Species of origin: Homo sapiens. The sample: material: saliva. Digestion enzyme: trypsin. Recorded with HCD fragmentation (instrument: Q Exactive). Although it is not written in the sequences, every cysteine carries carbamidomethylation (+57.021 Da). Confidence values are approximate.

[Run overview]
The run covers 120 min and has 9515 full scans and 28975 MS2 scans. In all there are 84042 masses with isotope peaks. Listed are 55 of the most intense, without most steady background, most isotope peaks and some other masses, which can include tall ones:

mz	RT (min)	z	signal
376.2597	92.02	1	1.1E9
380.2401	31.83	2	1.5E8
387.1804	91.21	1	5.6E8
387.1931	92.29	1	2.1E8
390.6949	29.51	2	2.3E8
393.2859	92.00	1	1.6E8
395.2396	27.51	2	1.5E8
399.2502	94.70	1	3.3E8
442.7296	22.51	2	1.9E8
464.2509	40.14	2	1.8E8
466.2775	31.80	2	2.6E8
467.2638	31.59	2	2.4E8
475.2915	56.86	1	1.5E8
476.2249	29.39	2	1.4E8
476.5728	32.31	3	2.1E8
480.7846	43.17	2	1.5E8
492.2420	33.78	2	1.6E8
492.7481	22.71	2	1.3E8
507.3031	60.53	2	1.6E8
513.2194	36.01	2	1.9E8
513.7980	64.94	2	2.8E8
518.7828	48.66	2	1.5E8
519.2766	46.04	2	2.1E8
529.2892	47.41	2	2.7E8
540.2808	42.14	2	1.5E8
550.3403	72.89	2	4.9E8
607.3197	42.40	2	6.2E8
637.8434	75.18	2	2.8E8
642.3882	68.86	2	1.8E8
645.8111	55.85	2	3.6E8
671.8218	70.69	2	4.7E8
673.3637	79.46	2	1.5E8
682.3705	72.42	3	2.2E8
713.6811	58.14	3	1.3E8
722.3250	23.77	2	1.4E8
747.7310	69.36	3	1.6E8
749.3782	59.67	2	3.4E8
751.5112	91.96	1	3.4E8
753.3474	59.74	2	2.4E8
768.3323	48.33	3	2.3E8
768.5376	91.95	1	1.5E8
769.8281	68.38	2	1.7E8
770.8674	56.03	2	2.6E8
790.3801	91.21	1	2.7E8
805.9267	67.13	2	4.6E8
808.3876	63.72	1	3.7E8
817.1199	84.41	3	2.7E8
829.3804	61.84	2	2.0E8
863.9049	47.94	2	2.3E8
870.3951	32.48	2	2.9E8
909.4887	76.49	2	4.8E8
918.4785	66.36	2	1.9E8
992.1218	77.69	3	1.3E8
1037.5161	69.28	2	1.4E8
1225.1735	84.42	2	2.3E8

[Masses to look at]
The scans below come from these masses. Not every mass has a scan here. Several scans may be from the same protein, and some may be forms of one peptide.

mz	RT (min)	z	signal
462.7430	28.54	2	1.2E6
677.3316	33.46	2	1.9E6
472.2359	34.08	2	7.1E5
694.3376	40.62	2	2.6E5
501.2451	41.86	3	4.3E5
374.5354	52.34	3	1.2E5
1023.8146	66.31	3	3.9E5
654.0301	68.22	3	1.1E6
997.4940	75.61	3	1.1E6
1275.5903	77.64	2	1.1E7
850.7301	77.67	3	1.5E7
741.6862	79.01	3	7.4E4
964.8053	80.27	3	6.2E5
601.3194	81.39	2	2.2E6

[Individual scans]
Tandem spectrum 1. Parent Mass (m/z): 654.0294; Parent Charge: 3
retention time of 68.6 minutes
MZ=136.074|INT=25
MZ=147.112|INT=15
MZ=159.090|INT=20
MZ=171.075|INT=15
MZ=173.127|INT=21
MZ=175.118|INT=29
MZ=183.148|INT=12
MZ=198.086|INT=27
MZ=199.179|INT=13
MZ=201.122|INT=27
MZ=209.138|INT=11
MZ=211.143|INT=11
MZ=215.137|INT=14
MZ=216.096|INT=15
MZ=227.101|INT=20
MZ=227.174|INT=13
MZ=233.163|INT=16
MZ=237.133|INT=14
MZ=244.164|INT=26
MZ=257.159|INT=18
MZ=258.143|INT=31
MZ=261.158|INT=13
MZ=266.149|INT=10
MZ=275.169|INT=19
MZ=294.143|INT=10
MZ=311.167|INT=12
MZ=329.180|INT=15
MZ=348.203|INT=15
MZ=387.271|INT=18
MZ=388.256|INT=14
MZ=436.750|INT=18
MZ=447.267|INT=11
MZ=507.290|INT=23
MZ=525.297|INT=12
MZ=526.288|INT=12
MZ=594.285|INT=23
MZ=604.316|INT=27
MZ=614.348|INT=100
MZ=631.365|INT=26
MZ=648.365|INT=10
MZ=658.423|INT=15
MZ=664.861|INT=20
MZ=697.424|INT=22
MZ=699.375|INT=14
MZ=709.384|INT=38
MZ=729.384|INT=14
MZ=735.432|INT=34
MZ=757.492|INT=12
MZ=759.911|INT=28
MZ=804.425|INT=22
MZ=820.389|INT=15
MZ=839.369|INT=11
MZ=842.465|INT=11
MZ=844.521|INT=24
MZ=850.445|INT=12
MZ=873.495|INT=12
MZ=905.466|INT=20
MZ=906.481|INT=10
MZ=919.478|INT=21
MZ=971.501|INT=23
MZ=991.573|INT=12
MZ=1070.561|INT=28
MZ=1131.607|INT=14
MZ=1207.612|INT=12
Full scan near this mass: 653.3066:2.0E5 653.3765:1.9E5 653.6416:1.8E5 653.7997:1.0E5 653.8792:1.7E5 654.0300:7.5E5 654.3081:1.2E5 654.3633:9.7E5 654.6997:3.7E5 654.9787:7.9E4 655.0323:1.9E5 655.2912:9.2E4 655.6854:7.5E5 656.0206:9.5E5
Proposed peptide: QSLLTPLHVEIDPEIQK
Confidence: very high
Also possible: none
From: Keratin, type II cytoskeletal 4 (KRT4, P19013) (or a close relative), a common contaminant
Identified fragments:
  147.112 y(1)
  275.169 y(2)
  388.256 y(3)
  614.348 y(5)
  729.384 y(6)
  842.465 y(7)
  971.501 y(8)
  1070.561 y(9)
  1207.612 y(10)
  604.316 y(10)^2
  709.384 y(12)^2
  759.911 y(13)^2
  216.096 b(2)
  329.180 b(3)
  257.159 y(2)-H2O
  258.143 y(2)-NH3
  198.086 b(2)-H2O
  311.167 b(3)-H2O
  525.297 b(5)-H2O
  526.288 b(5)-NH3
  735.432 b(7)-H2O
  873.495 b(8)-NH3
  436.750 b(8)-H2O^2
  664.861 b(12)-H2O^2
  648.365 precursor-NH3^3
  173.127 int. SL-CO
  183.148 int. PL-CO
  199.179 int. LL-CO
  201.122 int. SL
  209.138 int. HV-CO
  211.143 int. PL
  215.137 int. LT
  227.101 int. PE
  227.174 int. LL
  237.133 int. HV
  348.203 int. PLH
  447.267 int. PLHV

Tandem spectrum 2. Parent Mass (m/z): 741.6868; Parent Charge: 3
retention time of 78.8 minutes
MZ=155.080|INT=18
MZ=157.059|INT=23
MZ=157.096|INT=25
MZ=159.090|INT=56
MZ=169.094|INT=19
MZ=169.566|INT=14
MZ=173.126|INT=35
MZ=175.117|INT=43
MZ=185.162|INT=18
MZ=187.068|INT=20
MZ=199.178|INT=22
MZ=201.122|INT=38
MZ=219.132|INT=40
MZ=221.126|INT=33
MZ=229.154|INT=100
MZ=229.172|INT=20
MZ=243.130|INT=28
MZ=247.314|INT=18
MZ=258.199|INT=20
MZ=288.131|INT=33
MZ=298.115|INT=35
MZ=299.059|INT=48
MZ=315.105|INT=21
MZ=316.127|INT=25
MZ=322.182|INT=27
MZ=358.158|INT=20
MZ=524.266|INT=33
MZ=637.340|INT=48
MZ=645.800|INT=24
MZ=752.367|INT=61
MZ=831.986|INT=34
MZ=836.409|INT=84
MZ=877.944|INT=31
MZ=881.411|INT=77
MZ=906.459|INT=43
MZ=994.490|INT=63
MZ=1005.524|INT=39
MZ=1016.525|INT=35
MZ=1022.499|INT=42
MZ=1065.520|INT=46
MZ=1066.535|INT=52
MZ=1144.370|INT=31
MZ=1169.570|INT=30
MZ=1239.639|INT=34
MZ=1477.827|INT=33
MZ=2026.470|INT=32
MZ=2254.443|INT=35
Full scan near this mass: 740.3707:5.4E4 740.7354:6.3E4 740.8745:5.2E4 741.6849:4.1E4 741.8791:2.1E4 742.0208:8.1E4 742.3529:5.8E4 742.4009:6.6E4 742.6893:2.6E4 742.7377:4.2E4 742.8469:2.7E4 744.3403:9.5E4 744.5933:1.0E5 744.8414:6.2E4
Proposed peptide: GVSIGEDGPSQMALEDLAMFR
Confidence: high
Also possible: none
From: Transketolase (TKT, P29401)
Identified fragments:
  175.117 y(1)
  322.182 y(2)
  524.266 y(4)
  637.340 y(5)
  752.367 y(6)
  881.411 y(7)
  994.490 y(8)
  1065.520 y(9)
  157.096 b(2)
  358.158 int. LED

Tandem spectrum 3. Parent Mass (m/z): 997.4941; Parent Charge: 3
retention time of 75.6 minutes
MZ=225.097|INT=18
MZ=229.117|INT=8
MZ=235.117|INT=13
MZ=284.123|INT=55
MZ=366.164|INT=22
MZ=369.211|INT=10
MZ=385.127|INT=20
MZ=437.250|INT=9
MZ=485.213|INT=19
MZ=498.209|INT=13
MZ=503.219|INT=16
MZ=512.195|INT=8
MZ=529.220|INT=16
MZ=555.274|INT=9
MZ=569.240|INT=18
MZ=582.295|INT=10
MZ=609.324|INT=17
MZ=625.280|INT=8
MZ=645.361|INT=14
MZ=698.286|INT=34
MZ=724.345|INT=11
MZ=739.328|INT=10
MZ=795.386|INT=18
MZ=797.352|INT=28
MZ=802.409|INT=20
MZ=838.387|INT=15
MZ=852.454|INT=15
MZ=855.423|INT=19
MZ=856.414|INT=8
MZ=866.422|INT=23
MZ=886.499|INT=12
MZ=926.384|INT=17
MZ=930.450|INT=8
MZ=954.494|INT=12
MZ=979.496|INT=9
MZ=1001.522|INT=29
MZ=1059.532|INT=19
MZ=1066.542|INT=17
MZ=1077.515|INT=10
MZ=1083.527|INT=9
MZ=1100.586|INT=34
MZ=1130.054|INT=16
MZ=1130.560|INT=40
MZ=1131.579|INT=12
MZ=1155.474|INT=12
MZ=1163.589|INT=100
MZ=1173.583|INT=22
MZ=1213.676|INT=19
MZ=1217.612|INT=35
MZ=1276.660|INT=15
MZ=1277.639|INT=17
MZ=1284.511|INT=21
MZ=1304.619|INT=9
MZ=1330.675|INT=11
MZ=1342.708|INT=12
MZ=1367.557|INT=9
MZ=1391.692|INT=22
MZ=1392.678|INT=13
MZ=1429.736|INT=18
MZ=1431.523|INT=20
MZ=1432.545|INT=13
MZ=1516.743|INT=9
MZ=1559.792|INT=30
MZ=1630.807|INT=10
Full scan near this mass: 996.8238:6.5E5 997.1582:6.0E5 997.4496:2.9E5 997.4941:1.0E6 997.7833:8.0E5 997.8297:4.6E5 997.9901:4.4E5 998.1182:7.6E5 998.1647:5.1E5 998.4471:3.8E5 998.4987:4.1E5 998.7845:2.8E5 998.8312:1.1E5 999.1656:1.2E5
Proposed peptide: unknown

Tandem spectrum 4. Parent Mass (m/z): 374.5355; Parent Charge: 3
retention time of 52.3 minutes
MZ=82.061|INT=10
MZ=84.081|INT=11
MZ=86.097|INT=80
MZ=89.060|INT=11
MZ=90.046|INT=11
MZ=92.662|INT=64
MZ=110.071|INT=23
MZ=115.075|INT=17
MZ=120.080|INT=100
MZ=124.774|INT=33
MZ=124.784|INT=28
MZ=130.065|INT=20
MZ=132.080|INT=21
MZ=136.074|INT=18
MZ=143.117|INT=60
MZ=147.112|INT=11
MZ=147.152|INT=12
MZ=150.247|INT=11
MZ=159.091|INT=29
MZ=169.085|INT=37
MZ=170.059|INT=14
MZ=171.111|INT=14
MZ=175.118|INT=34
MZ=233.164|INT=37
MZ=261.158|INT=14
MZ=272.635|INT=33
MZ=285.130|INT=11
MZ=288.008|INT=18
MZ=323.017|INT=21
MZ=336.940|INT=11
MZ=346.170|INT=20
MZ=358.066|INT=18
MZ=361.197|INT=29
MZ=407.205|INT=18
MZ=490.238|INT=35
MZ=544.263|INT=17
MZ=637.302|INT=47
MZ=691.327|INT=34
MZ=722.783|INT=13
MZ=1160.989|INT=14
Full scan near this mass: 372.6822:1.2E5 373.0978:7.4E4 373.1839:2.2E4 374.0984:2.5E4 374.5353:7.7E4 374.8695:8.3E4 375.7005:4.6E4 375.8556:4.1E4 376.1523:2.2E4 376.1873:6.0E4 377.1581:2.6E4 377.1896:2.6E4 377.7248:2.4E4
Proposed peptide: AVLFFHTMR
Confidence: very high
Also possible: none
From: Transketolase (TKT, P29401)
Identified fragments:
  175.118 y(1)
  407.205 y(3)
  544.263 y(4)
  272.635 y(4)^2
  691.327 y(5)
  346.170 y(5)^2
  171.111 b(2)
  143.117 a(2)
  233.164 int. LF-CO
  261.158 int. LF
  86.097 Imm-L/I
  110.071 Imm-H
  120.080 Imm-F

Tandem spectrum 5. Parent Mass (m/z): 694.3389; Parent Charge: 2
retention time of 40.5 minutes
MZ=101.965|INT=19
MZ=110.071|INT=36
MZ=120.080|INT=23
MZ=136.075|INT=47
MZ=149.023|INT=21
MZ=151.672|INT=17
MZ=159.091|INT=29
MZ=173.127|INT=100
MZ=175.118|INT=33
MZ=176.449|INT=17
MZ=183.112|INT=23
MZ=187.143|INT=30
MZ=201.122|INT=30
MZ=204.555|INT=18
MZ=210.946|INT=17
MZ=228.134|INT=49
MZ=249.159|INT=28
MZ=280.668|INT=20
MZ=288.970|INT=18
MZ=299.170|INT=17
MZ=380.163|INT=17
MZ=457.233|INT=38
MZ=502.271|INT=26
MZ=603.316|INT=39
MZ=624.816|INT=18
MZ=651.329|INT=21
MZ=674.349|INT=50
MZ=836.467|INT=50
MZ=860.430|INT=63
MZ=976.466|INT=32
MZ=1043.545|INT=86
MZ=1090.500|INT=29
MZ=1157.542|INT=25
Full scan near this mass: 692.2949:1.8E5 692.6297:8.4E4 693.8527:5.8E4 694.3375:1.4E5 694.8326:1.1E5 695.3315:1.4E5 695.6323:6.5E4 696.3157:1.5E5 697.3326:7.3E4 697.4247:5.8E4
Proposed peptide: LNANDWATNGVGR
Confidence: very high
Also possible: none
From: Furin (FURIN, P09958)
Identified fragments:
  175.118 y(1)
  502.271 y(5)
  603.316 y(6)
  674.349 y(7)
  860.430 y(8)
  228.134 b(2)
  299.170 b(3)
  159.091 Imm-W

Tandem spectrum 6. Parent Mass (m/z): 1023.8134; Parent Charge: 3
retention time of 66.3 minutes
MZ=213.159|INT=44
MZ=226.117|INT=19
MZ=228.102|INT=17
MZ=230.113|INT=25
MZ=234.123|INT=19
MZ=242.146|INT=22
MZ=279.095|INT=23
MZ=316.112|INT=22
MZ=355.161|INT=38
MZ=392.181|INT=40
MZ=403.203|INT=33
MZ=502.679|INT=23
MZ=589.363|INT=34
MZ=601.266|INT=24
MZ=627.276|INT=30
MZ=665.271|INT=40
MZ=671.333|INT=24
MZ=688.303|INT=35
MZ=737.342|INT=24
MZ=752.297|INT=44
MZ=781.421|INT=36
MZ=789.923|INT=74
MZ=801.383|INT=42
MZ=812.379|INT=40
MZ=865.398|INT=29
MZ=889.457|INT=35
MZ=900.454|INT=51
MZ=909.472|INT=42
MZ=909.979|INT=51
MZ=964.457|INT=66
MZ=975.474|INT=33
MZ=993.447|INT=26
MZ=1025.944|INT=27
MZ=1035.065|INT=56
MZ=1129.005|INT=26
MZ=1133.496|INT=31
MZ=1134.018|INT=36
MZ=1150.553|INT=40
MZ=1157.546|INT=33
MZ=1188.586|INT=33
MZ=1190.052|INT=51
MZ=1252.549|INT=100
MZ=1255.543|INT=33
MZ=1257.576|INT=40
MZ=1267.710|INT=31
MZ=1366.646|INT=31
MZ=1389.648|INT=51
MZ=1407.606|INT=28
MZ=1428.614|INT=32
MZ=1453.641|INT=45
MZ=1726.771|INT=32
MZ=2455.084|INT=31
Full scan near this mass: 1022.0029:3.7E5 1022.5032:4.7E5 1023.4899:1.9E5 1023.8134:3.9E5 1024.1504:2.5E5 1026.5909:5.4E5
Proposed peptide: VLYDAELSQMQ[Deamidated]THVSDTSVVLSM[Oxidation]DNNR
Confidence: low
Also possible: VLYDAELSQ[Deamidated]MQTHVSDTSVVLSM[Oxidation]DNNR (very low)
Localization is not certain.
From: Keratin, type II cytoskeletal 4 (KRT4, P19013) (or a close relative), a common contaminant, if the peptide is right
Identified fragments (first sequence):
  403.203 y(3)
  665.271 y(5)
  752.297 y(6)
  865.398 y(7)
  964.457 y(8)
  1366.646 y(12)
  1453.641 y(13)
  1025.944 y(18)^2
  1133.496 y(20)^2
  1190.052 y(21)^2
  213.159 b(2)
  1150.553 b(10)
  601.266 y(5)-CH4SO
  688.303 y(6)-CH4SO
  801.383 y(7)-CH4SO
  900.454 y(8)-CH4SO
  316.112 int. DAE
  392.181 int. LYD

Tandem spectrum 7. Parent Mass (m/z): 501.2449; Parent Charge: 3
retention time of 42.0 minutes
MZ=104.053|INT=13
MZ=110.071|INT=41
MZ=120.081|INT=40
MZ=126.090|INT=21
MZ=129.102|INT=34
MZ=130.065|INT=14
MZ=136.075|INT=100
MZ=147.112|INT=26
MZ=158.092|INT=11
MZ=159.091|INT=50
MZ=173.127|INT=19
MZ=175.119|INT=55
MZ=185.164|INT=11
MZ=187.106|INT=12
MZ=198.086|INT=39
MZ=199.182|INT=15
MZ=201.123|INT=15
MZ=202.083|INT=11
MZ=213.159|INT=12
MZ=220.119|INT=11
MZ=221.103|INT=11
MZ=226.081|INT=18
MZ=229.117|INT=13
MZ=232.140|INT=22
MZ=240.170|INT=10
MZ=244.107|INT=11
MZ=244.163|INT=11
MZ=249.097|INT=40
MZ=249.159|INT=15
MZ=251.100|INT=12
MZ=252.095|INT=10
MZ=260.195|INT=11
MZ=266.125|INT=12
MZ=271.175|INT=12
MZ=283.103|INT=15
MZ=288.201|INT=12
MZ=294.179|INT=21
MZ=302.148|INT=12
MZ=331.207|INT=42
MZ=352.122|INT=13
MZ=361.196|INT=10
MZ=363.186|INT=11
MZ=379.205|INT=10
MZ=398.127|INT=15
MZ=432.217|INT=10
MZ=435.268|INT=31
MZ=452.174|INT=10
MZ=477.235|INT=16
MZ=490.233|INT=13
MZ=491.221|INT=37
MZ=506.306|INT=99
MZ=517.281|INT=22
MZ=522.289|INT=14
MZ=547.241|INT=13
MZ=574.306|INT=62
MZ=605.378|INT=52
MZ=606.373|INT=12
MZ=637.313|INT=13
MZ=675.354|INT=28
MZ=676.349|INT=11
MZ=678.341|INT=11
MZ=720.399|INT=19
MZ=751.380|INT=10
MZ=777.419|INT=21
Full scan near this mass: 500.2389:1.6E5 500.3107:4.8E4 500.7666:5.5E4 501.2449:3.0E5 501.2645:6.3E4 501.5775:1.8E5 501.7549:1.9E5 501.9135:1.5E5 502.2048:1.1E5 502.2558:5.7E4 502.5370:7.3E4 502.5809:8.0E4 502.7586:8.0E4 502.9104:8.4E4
Proposed peptide: QHIEMSTTGWVGR
Confidence: very high
Also possible: none
From: Dipeptidyl peptidase 4 (DPP4, P27487)
Identified fragments:
  175.119 y(1)
  232.140 y(2)
  331.207 y(3)
  517.281 y(4)
  574.306 y(5)
  675.354 y(6)
  432.217 y(8)^2
  266.125 b(2)
  379.205 b(3)
  158.092 y(1)-NH3
  678.341 y(12)-H2O^2
  249.097 b(2)-NH3
  361.196 b(3)-H2O
  490.233 b(4)-H2O
  491.221 b(4)-NH3
  104.053 Imm-M
  110.071 Imm-H
  159.091 Imm-W

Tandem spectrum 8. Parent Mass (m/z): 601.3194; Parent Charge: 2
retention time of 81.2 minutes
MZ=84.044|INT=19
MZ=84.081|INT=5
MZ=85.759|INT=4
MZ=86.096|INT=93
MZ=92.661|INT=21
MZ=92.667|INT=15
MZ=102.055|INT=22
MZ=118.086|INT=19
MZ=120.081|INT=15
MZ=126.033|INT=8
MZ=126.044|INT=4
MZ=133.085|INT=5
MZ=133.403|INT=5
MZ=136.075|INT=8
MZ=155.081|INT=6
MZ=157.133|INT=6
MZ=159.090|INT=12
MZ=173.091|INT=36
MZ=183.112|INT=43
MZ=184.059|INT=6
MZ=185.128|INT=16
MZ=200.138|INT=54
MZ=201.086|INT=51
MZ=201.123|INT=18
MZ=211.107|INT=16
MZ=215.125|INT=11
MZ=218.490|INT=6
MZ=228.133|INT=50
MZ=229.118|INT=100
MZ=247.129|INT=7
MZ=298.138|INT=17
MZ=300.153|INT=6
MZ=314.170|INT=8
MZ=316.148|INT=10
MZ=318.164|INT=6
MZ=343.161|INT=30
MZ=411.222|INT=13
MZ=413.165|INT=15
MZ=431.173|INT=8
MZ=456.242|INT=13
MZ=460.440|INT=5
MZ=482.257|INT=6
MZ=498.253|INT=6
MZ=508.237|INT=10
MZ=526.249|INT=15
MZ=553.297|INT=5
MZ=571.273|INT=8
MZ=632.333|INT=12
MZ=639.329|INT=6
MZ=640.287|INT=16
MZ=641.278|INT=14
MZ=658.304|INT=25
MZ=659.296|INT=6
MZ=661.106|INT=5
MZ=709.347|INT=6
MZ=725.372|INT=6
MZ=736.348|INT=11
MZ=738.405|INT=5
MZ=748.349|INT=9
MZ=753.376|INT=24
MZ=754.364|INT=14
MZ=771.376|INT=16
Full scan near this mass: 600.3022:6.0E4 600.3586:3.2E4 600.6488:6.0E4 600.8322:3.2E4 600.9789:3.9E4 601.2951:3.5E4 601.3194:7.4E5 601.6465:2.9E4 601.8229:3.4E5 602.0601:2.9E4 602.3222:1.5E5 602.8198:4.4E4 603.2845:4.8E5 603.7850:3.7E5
Proposed peptide: NLDLDSIIAEV
Confidence: very high
Also possible: none
From: Keratin, type II cytoskeletal 4 (KRT4, P19013) (or a close relative), a common contaminant
Identified fragments:
  118.086 y(1)
  247.129 y(2)
  318.164 y(3)
  228.133 b(2)
  343.161 b(3)
  456.242 b(4)
  571.273 b(5)
  658.304 b(6)
  771.376 b(7)
  229.118 y(2)-H2O
  300.153 y(3)-H2O
  211.107 b(2)-NH3
  640.287 b(6)-H2O
  641.278 b(6)-NH3
  753.376 b(7)-H2O
  754.364 b(7)-NH3
  200.138 a(2)
  157.133 int. IA-CO
  173.091 int. AE-CO
  183.112 int. SI-H2O
  185.128 int. IA
  201.086 int. AE
  201.123 int. SI
  298.138 int. LDS-H2O
  314.170 int. IAE
  316.148 int. LDS
  431.173 int. DLDS
  84.044 Imm-E-H2O
  86.096 Imm-L/I
  102.055 Imm-E

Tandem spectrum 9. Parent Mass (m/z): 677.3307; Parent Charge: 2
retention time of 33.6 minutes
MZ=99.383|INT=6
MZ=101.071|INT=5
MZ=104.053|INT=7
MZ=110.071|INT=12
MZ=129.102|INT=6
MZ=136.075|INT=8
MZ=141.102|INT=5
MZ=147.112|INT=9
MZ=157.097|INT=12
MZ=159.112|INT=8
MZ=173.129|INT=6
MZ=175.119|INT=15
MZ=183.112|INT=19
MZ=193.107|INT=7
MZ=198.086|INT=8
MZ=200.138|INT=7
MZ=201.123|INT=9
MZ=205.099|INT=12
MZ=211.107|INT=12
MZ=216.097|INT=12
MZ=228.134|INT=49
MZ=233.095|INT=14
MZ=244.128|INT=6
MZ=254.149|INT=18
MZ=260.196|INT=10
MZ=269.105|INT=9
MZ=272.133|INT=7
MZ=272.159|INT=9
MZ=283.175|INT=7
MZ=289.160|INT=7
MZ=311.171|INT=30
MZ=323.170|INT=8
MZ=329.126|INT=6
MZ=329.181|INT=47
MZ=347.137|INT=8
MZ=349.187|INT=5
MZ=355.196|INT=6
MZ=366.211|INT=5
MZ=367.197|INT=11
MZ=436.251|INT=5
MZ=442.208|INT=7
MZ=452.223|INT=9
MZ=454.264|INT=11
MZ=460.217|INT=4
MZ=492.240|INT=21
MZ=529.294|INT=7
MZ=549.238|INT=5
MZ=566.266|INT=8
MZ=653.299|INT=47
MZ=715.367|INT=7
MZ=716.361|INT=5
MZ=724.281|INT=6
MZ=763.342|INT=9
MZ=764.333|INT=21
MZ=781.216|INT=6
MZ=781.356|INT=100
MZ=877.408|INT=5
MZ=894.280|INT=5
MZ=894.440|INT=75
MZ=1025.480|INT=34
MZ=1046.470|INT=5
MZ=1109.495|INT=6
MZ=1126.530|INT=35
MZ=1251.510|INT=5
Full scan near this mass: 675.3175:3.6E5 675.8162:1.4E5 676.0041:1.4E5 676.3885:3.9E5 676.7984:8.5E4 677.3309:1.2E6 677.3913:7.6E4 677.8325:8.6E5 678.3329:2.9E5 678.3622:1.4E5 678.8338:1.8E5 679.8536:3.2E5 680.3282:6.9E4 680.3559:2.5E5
Proposed peptide: LNTMIQSNYNR
Confidence: very high
Also possible: none
From: Transcobalamin-1 (TCN1, P20061)
Identified fragments:
  175.119 y(1)
  289.160 y(2)
  452.223 y(3)
  566.266 y(4)
  653.299 y(5)
  781.356 y(6)
  894.440 y(7)
  1025.480 y(8)
  1126.530 y(9)
  228.134 b(2)
  329.181 b(3)
  460.217 b(4)
  272.133 y(2)-NH3
  549.238 y(4)-NH3
  763.342 y(6)-H2O
  764.333 y(6)-NH3
  877.408 y(7)-NH3
  1109.495 y(9)-NH3
  211.107 b(2)-NH3
  311.171 b(3)-H2O
  442.208 b(4)-H2O
  200.138 a(2)
  198.086 int. NT-H2O
  205.099 int. TM-CO
  216.097 int. NT
  233.095 int. TM
  329.126 int. NTM-H2O
  347.137 int. NTM
  101.071 Imm-Q
  104.053 Imm-M
  136.075 Imm-Y

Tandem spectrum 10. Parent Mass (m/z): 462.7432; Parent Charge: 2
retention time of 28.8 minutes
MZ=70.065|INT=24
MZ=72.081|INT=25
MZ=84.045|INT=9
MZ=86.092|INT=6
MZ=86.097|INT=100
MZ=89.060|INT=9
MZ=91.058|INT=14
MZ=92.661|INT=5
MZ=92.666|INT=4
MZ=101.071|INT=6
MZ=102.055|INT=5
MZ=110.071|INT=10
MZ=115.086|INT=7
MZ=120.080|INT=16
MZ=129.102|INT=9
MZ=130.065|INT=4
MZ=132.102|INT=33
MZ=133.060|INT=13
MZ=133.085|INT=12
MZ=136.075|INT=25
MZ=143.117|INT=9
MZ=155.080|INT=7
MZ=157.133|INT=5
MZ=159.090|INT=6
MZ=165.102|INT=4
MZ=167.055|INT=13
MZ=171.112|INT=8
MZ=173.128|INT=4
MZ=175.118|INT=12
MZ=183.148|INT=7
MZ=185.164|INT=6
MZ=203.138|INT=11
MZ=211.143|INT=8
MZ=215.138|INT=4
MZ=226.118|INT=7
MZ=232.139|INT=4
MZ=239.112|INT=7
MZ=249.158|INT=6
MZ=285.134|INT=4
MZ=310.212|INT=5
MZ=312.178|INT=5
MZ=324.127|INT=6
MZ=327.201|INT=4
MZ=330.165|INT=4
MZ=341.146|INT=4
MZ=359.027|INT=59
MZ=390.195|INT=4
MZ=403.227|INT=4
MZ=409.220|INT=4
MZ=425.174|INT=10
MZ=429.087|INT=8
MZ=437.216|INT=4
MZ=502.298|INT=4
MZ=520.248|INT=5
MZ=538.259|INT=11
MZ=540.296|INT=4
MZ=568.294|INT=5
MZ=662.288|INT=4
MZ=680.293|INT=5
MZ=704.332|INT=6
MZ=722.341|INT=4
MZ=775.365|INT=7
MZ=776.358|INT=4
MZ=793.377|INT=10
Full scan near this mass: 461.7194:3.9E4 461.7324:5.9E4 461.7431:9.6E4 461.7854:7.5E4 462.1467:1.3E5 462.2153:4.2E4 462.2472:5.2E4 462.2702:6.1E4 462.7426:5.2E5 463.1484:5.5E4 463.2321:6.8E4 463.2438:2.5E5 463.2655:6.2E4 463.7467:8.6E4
Proposed peptide: IGEHTPSAL
Confidence: very high
Also possible: none
From: Fructose-bisphosphate aldolase A (ALDOA, P04075)
Identified fragments:
  132.102 y(1)
  203.138 y(2)
  171.112 b(2)
  437.216 b(4)
  538.259 b(5)
  722.341 b(7)
  793.377 b(8)
  520.248 b(5)-H2O
  704.332 b(7)-H2O
  775.365 b(8)-H2O
  143.117 a(2)
  409.220 a(4)
  324.127 int. GEH
  425.174 int. GEHT
  70.065 Imm-P
  84.045 Imm-E-H2O
  86.097 Imm-L/I
  102.055 Imm-E
  110.071 Imm-H

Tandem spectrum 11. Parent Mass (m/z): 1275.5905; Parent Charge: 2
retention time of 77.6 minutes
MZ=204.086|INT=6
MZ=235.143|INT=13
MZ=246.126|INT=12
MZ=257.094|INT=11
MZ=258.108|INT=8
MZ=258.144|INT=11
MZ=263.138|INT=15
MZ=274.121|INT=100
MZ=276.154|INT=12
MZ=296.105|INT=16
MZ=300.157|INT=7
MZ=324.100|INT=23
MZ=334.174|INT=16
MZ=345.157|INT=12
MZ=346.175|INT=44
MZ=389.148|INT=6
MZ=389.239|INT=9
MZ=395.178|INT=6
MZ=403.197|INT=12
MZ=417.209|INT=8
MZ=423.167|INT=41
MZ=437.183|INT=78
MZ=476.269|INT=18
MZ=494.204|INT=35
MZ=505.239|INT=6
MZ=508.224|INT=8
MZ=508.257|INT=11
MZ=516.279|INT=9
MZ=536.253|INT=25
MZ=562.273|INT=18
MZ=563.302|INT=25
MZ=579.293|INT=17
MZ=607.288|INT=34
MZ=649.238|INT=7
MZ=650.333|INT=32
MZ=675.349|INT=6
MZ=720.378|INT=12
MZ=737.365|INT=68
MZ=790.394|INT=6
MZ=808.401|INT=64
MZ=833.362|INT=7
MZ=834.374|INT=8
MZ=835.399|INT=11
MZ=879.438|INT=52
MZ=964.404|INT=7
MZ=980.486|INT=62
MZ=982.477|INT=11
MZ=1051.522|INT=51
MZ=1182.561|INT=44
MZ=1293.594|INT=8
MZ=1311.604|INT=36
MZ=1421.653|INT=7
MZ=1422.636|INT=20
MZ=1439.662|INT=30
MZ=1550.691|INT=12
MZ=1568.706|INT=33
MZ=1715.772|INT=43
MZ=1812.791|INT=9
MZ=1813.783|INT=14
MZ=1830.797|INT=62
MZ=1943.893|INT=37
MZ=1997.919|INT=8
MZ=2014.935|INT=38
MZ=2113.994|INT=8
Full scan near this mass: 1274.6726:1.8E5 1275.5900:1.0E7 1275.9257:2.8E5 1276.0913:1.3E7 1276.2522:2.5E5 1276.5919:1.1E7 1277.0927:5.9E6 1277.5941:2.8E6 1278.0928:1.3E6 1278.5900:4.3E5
Proposed peptide: LCYVALDFEQEMATAASSSSLEK
Confidence: very high
Also possible: none
From: Actin, cytoplasmic 2 (ACTG1, P63261) (or a close relative)
Identified fragments:
  276.154 y(2)
  389.239 y(3)
  476.269 y(4)
  563.302 y(5)
  650.333 y(6)
  737.365 y(7)
  808.401 y(8)
  879.438 y(9)
  980.486 y(10)
  1051.522 y(11)
  1182.561 y(12)
  1311.604 y(13)
  1439.662 y(14)
  1568.706 y(15)
  1715.772 y(16)
  1830.797 y(17)
  1943.893 y(18)
  2014.935 y(19)
  2113.994 y(20)
  274.121 b(2)
  437.183 b(3)
  536.253 b(4)
  607.288 b(5)
  720.378 b(6)
  835.399 b(7)
  258.144 y(2)-H2O
  790.394 y(8)-H2O
  1293.594 y(13)-H2O
  1421.653 y(14)-H2O
  1422.636 y(14)-NH3
  1550.691 y(15)-H2O
  1812.791 y(17)-H2O
  246.126 a(2)
  508.257 a(4)
  579.293 a(5)
  235.143 int. YV-CO
  258.108 int. EQ
  263.138 int. YV
  296.105 int. CY-CO
  324.100 int. CY
  334.174 int. YVA
  389.148 int. QEM
  423.167 int. CYV
  494.204 int. CYVA
  1813.783 y(17)-H2O iso1

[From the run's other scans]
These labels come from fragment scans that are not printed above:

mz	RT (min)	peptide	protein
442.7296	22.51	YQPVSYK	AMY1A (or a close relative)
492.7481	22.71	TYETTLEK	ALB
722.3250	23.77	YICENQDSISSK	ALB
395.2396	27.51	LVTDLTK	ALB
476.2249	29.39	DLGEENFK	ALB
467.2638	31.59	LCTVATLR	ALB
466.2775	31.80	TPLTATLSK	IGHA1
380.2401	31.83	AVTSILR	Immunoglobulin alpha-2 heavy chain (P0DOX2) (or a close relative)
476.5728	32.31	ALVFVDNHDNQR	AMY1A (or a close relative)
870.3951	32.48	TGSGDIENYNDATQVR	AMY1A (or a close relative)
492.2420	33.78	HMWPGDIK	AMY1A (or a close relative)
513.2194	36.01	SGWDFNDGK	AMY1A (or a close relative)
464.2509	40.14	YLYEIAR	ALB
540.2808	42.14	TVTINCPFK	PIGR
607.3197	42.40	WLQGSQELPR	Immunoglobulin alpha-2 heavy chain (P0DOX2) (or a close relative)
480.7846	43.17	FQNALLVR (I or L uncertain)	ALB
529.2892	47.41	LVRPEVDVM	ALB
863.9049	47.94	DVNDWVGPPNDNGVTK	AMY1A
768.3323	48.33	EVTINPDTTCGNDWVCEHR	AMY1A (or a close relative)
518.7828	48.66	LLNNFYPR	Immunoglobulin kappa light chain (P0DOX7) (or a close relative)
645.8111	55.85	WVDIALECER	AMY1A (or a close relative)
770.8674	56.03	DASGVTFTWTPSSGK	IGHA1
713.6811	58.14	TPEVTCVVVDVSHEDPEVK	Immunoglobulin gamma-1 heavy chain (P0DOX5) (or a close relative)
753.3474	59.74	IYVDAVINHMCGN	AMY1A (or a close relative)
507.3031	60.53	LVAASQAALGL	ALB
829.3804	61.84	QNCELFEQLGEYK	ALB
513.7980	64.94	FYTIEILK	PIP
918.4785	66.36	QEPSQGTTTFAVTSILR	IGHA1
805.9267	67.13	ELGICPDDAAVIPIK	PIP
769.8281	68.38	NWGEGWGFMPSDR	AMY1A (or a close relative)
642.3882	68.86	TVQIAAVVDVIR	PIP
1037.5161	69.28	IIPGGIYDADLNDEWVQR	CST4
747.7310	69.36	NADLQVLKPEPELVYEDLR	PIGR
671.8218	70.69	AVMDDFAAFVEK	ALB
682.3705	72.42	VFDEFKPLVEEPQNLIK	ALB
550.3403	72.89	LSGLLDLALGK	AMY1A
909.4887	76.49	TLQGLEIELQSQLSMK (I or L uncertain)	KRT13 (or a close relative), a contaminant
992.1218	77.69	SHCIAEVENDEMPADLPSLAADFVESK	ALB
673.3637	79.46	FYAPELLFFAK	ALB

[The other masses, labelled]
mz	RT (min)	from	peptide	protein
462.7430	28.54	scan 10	IGEHTPSAL	ALDOA
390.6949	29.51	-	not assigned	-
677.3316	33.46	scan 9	LNTMIQSNYNR	TCN1
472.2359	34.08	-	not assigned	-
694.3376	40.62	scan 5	LNANDWATNGVGR	FURIN
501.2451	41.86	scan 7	QHIEMSTTGWVGR	DPP4
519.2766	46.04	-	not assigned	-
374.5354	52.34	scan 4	AVLFFHTMR	TKT
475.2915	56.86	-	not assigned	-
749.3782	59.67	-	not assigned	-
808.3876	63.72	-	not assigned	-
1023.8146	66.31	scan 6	VLYDAELSQMQ[Deamidated]THVSDTSVVLSM[Oxidation]DNNR (uncertain)	KRT4 (or a close relative), a contaminant, if the peptide is right
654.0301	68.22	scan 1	QSLLTPLHVEIDPEIQK	KRT4 (or a close relative), a contaminant
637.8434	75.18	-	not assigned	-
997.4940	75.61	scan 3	not assigned	-
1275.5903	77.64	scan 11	LCYVALDFEQEMATAASSSSLEK	ACTG1 (or a close relative)
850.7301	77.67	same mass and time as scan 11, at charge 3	LCYVALDFEQEMATAASSSSLEK	ACTG1 (or a close relative)
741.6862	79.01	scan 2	GVSIGEDGPSQMALEDLAMFR	TKT
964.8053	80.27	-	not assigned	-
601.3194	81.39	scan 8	NLDLDSIIAEV	KRT4 (or a close relative), a contaminant
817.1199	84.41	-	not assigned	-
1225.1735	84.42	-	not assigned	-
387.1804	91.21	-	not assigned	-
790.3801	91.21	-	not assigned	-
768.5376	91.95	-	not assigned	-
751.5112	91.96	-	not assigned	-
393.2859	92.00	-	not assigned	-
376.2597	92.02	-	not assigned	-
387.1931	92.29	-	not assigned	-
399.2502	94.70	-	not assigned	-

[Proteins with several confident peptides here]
- Scans 1 and 8: 2 peptides of Keratin, type II cytoskeletal 4 (KRT4, P19013), a common contaminant. These scans cover residues 116-132 and 301-311 of its 520 residues. 1 of the peptides could also come from a close relative. Scan 6 may belong here too.
- Scans 2 and 4: 2 peptides of Transketolase (TKT, P29401). These scans cover residues 49-57 and 418-438 of its 623 residues.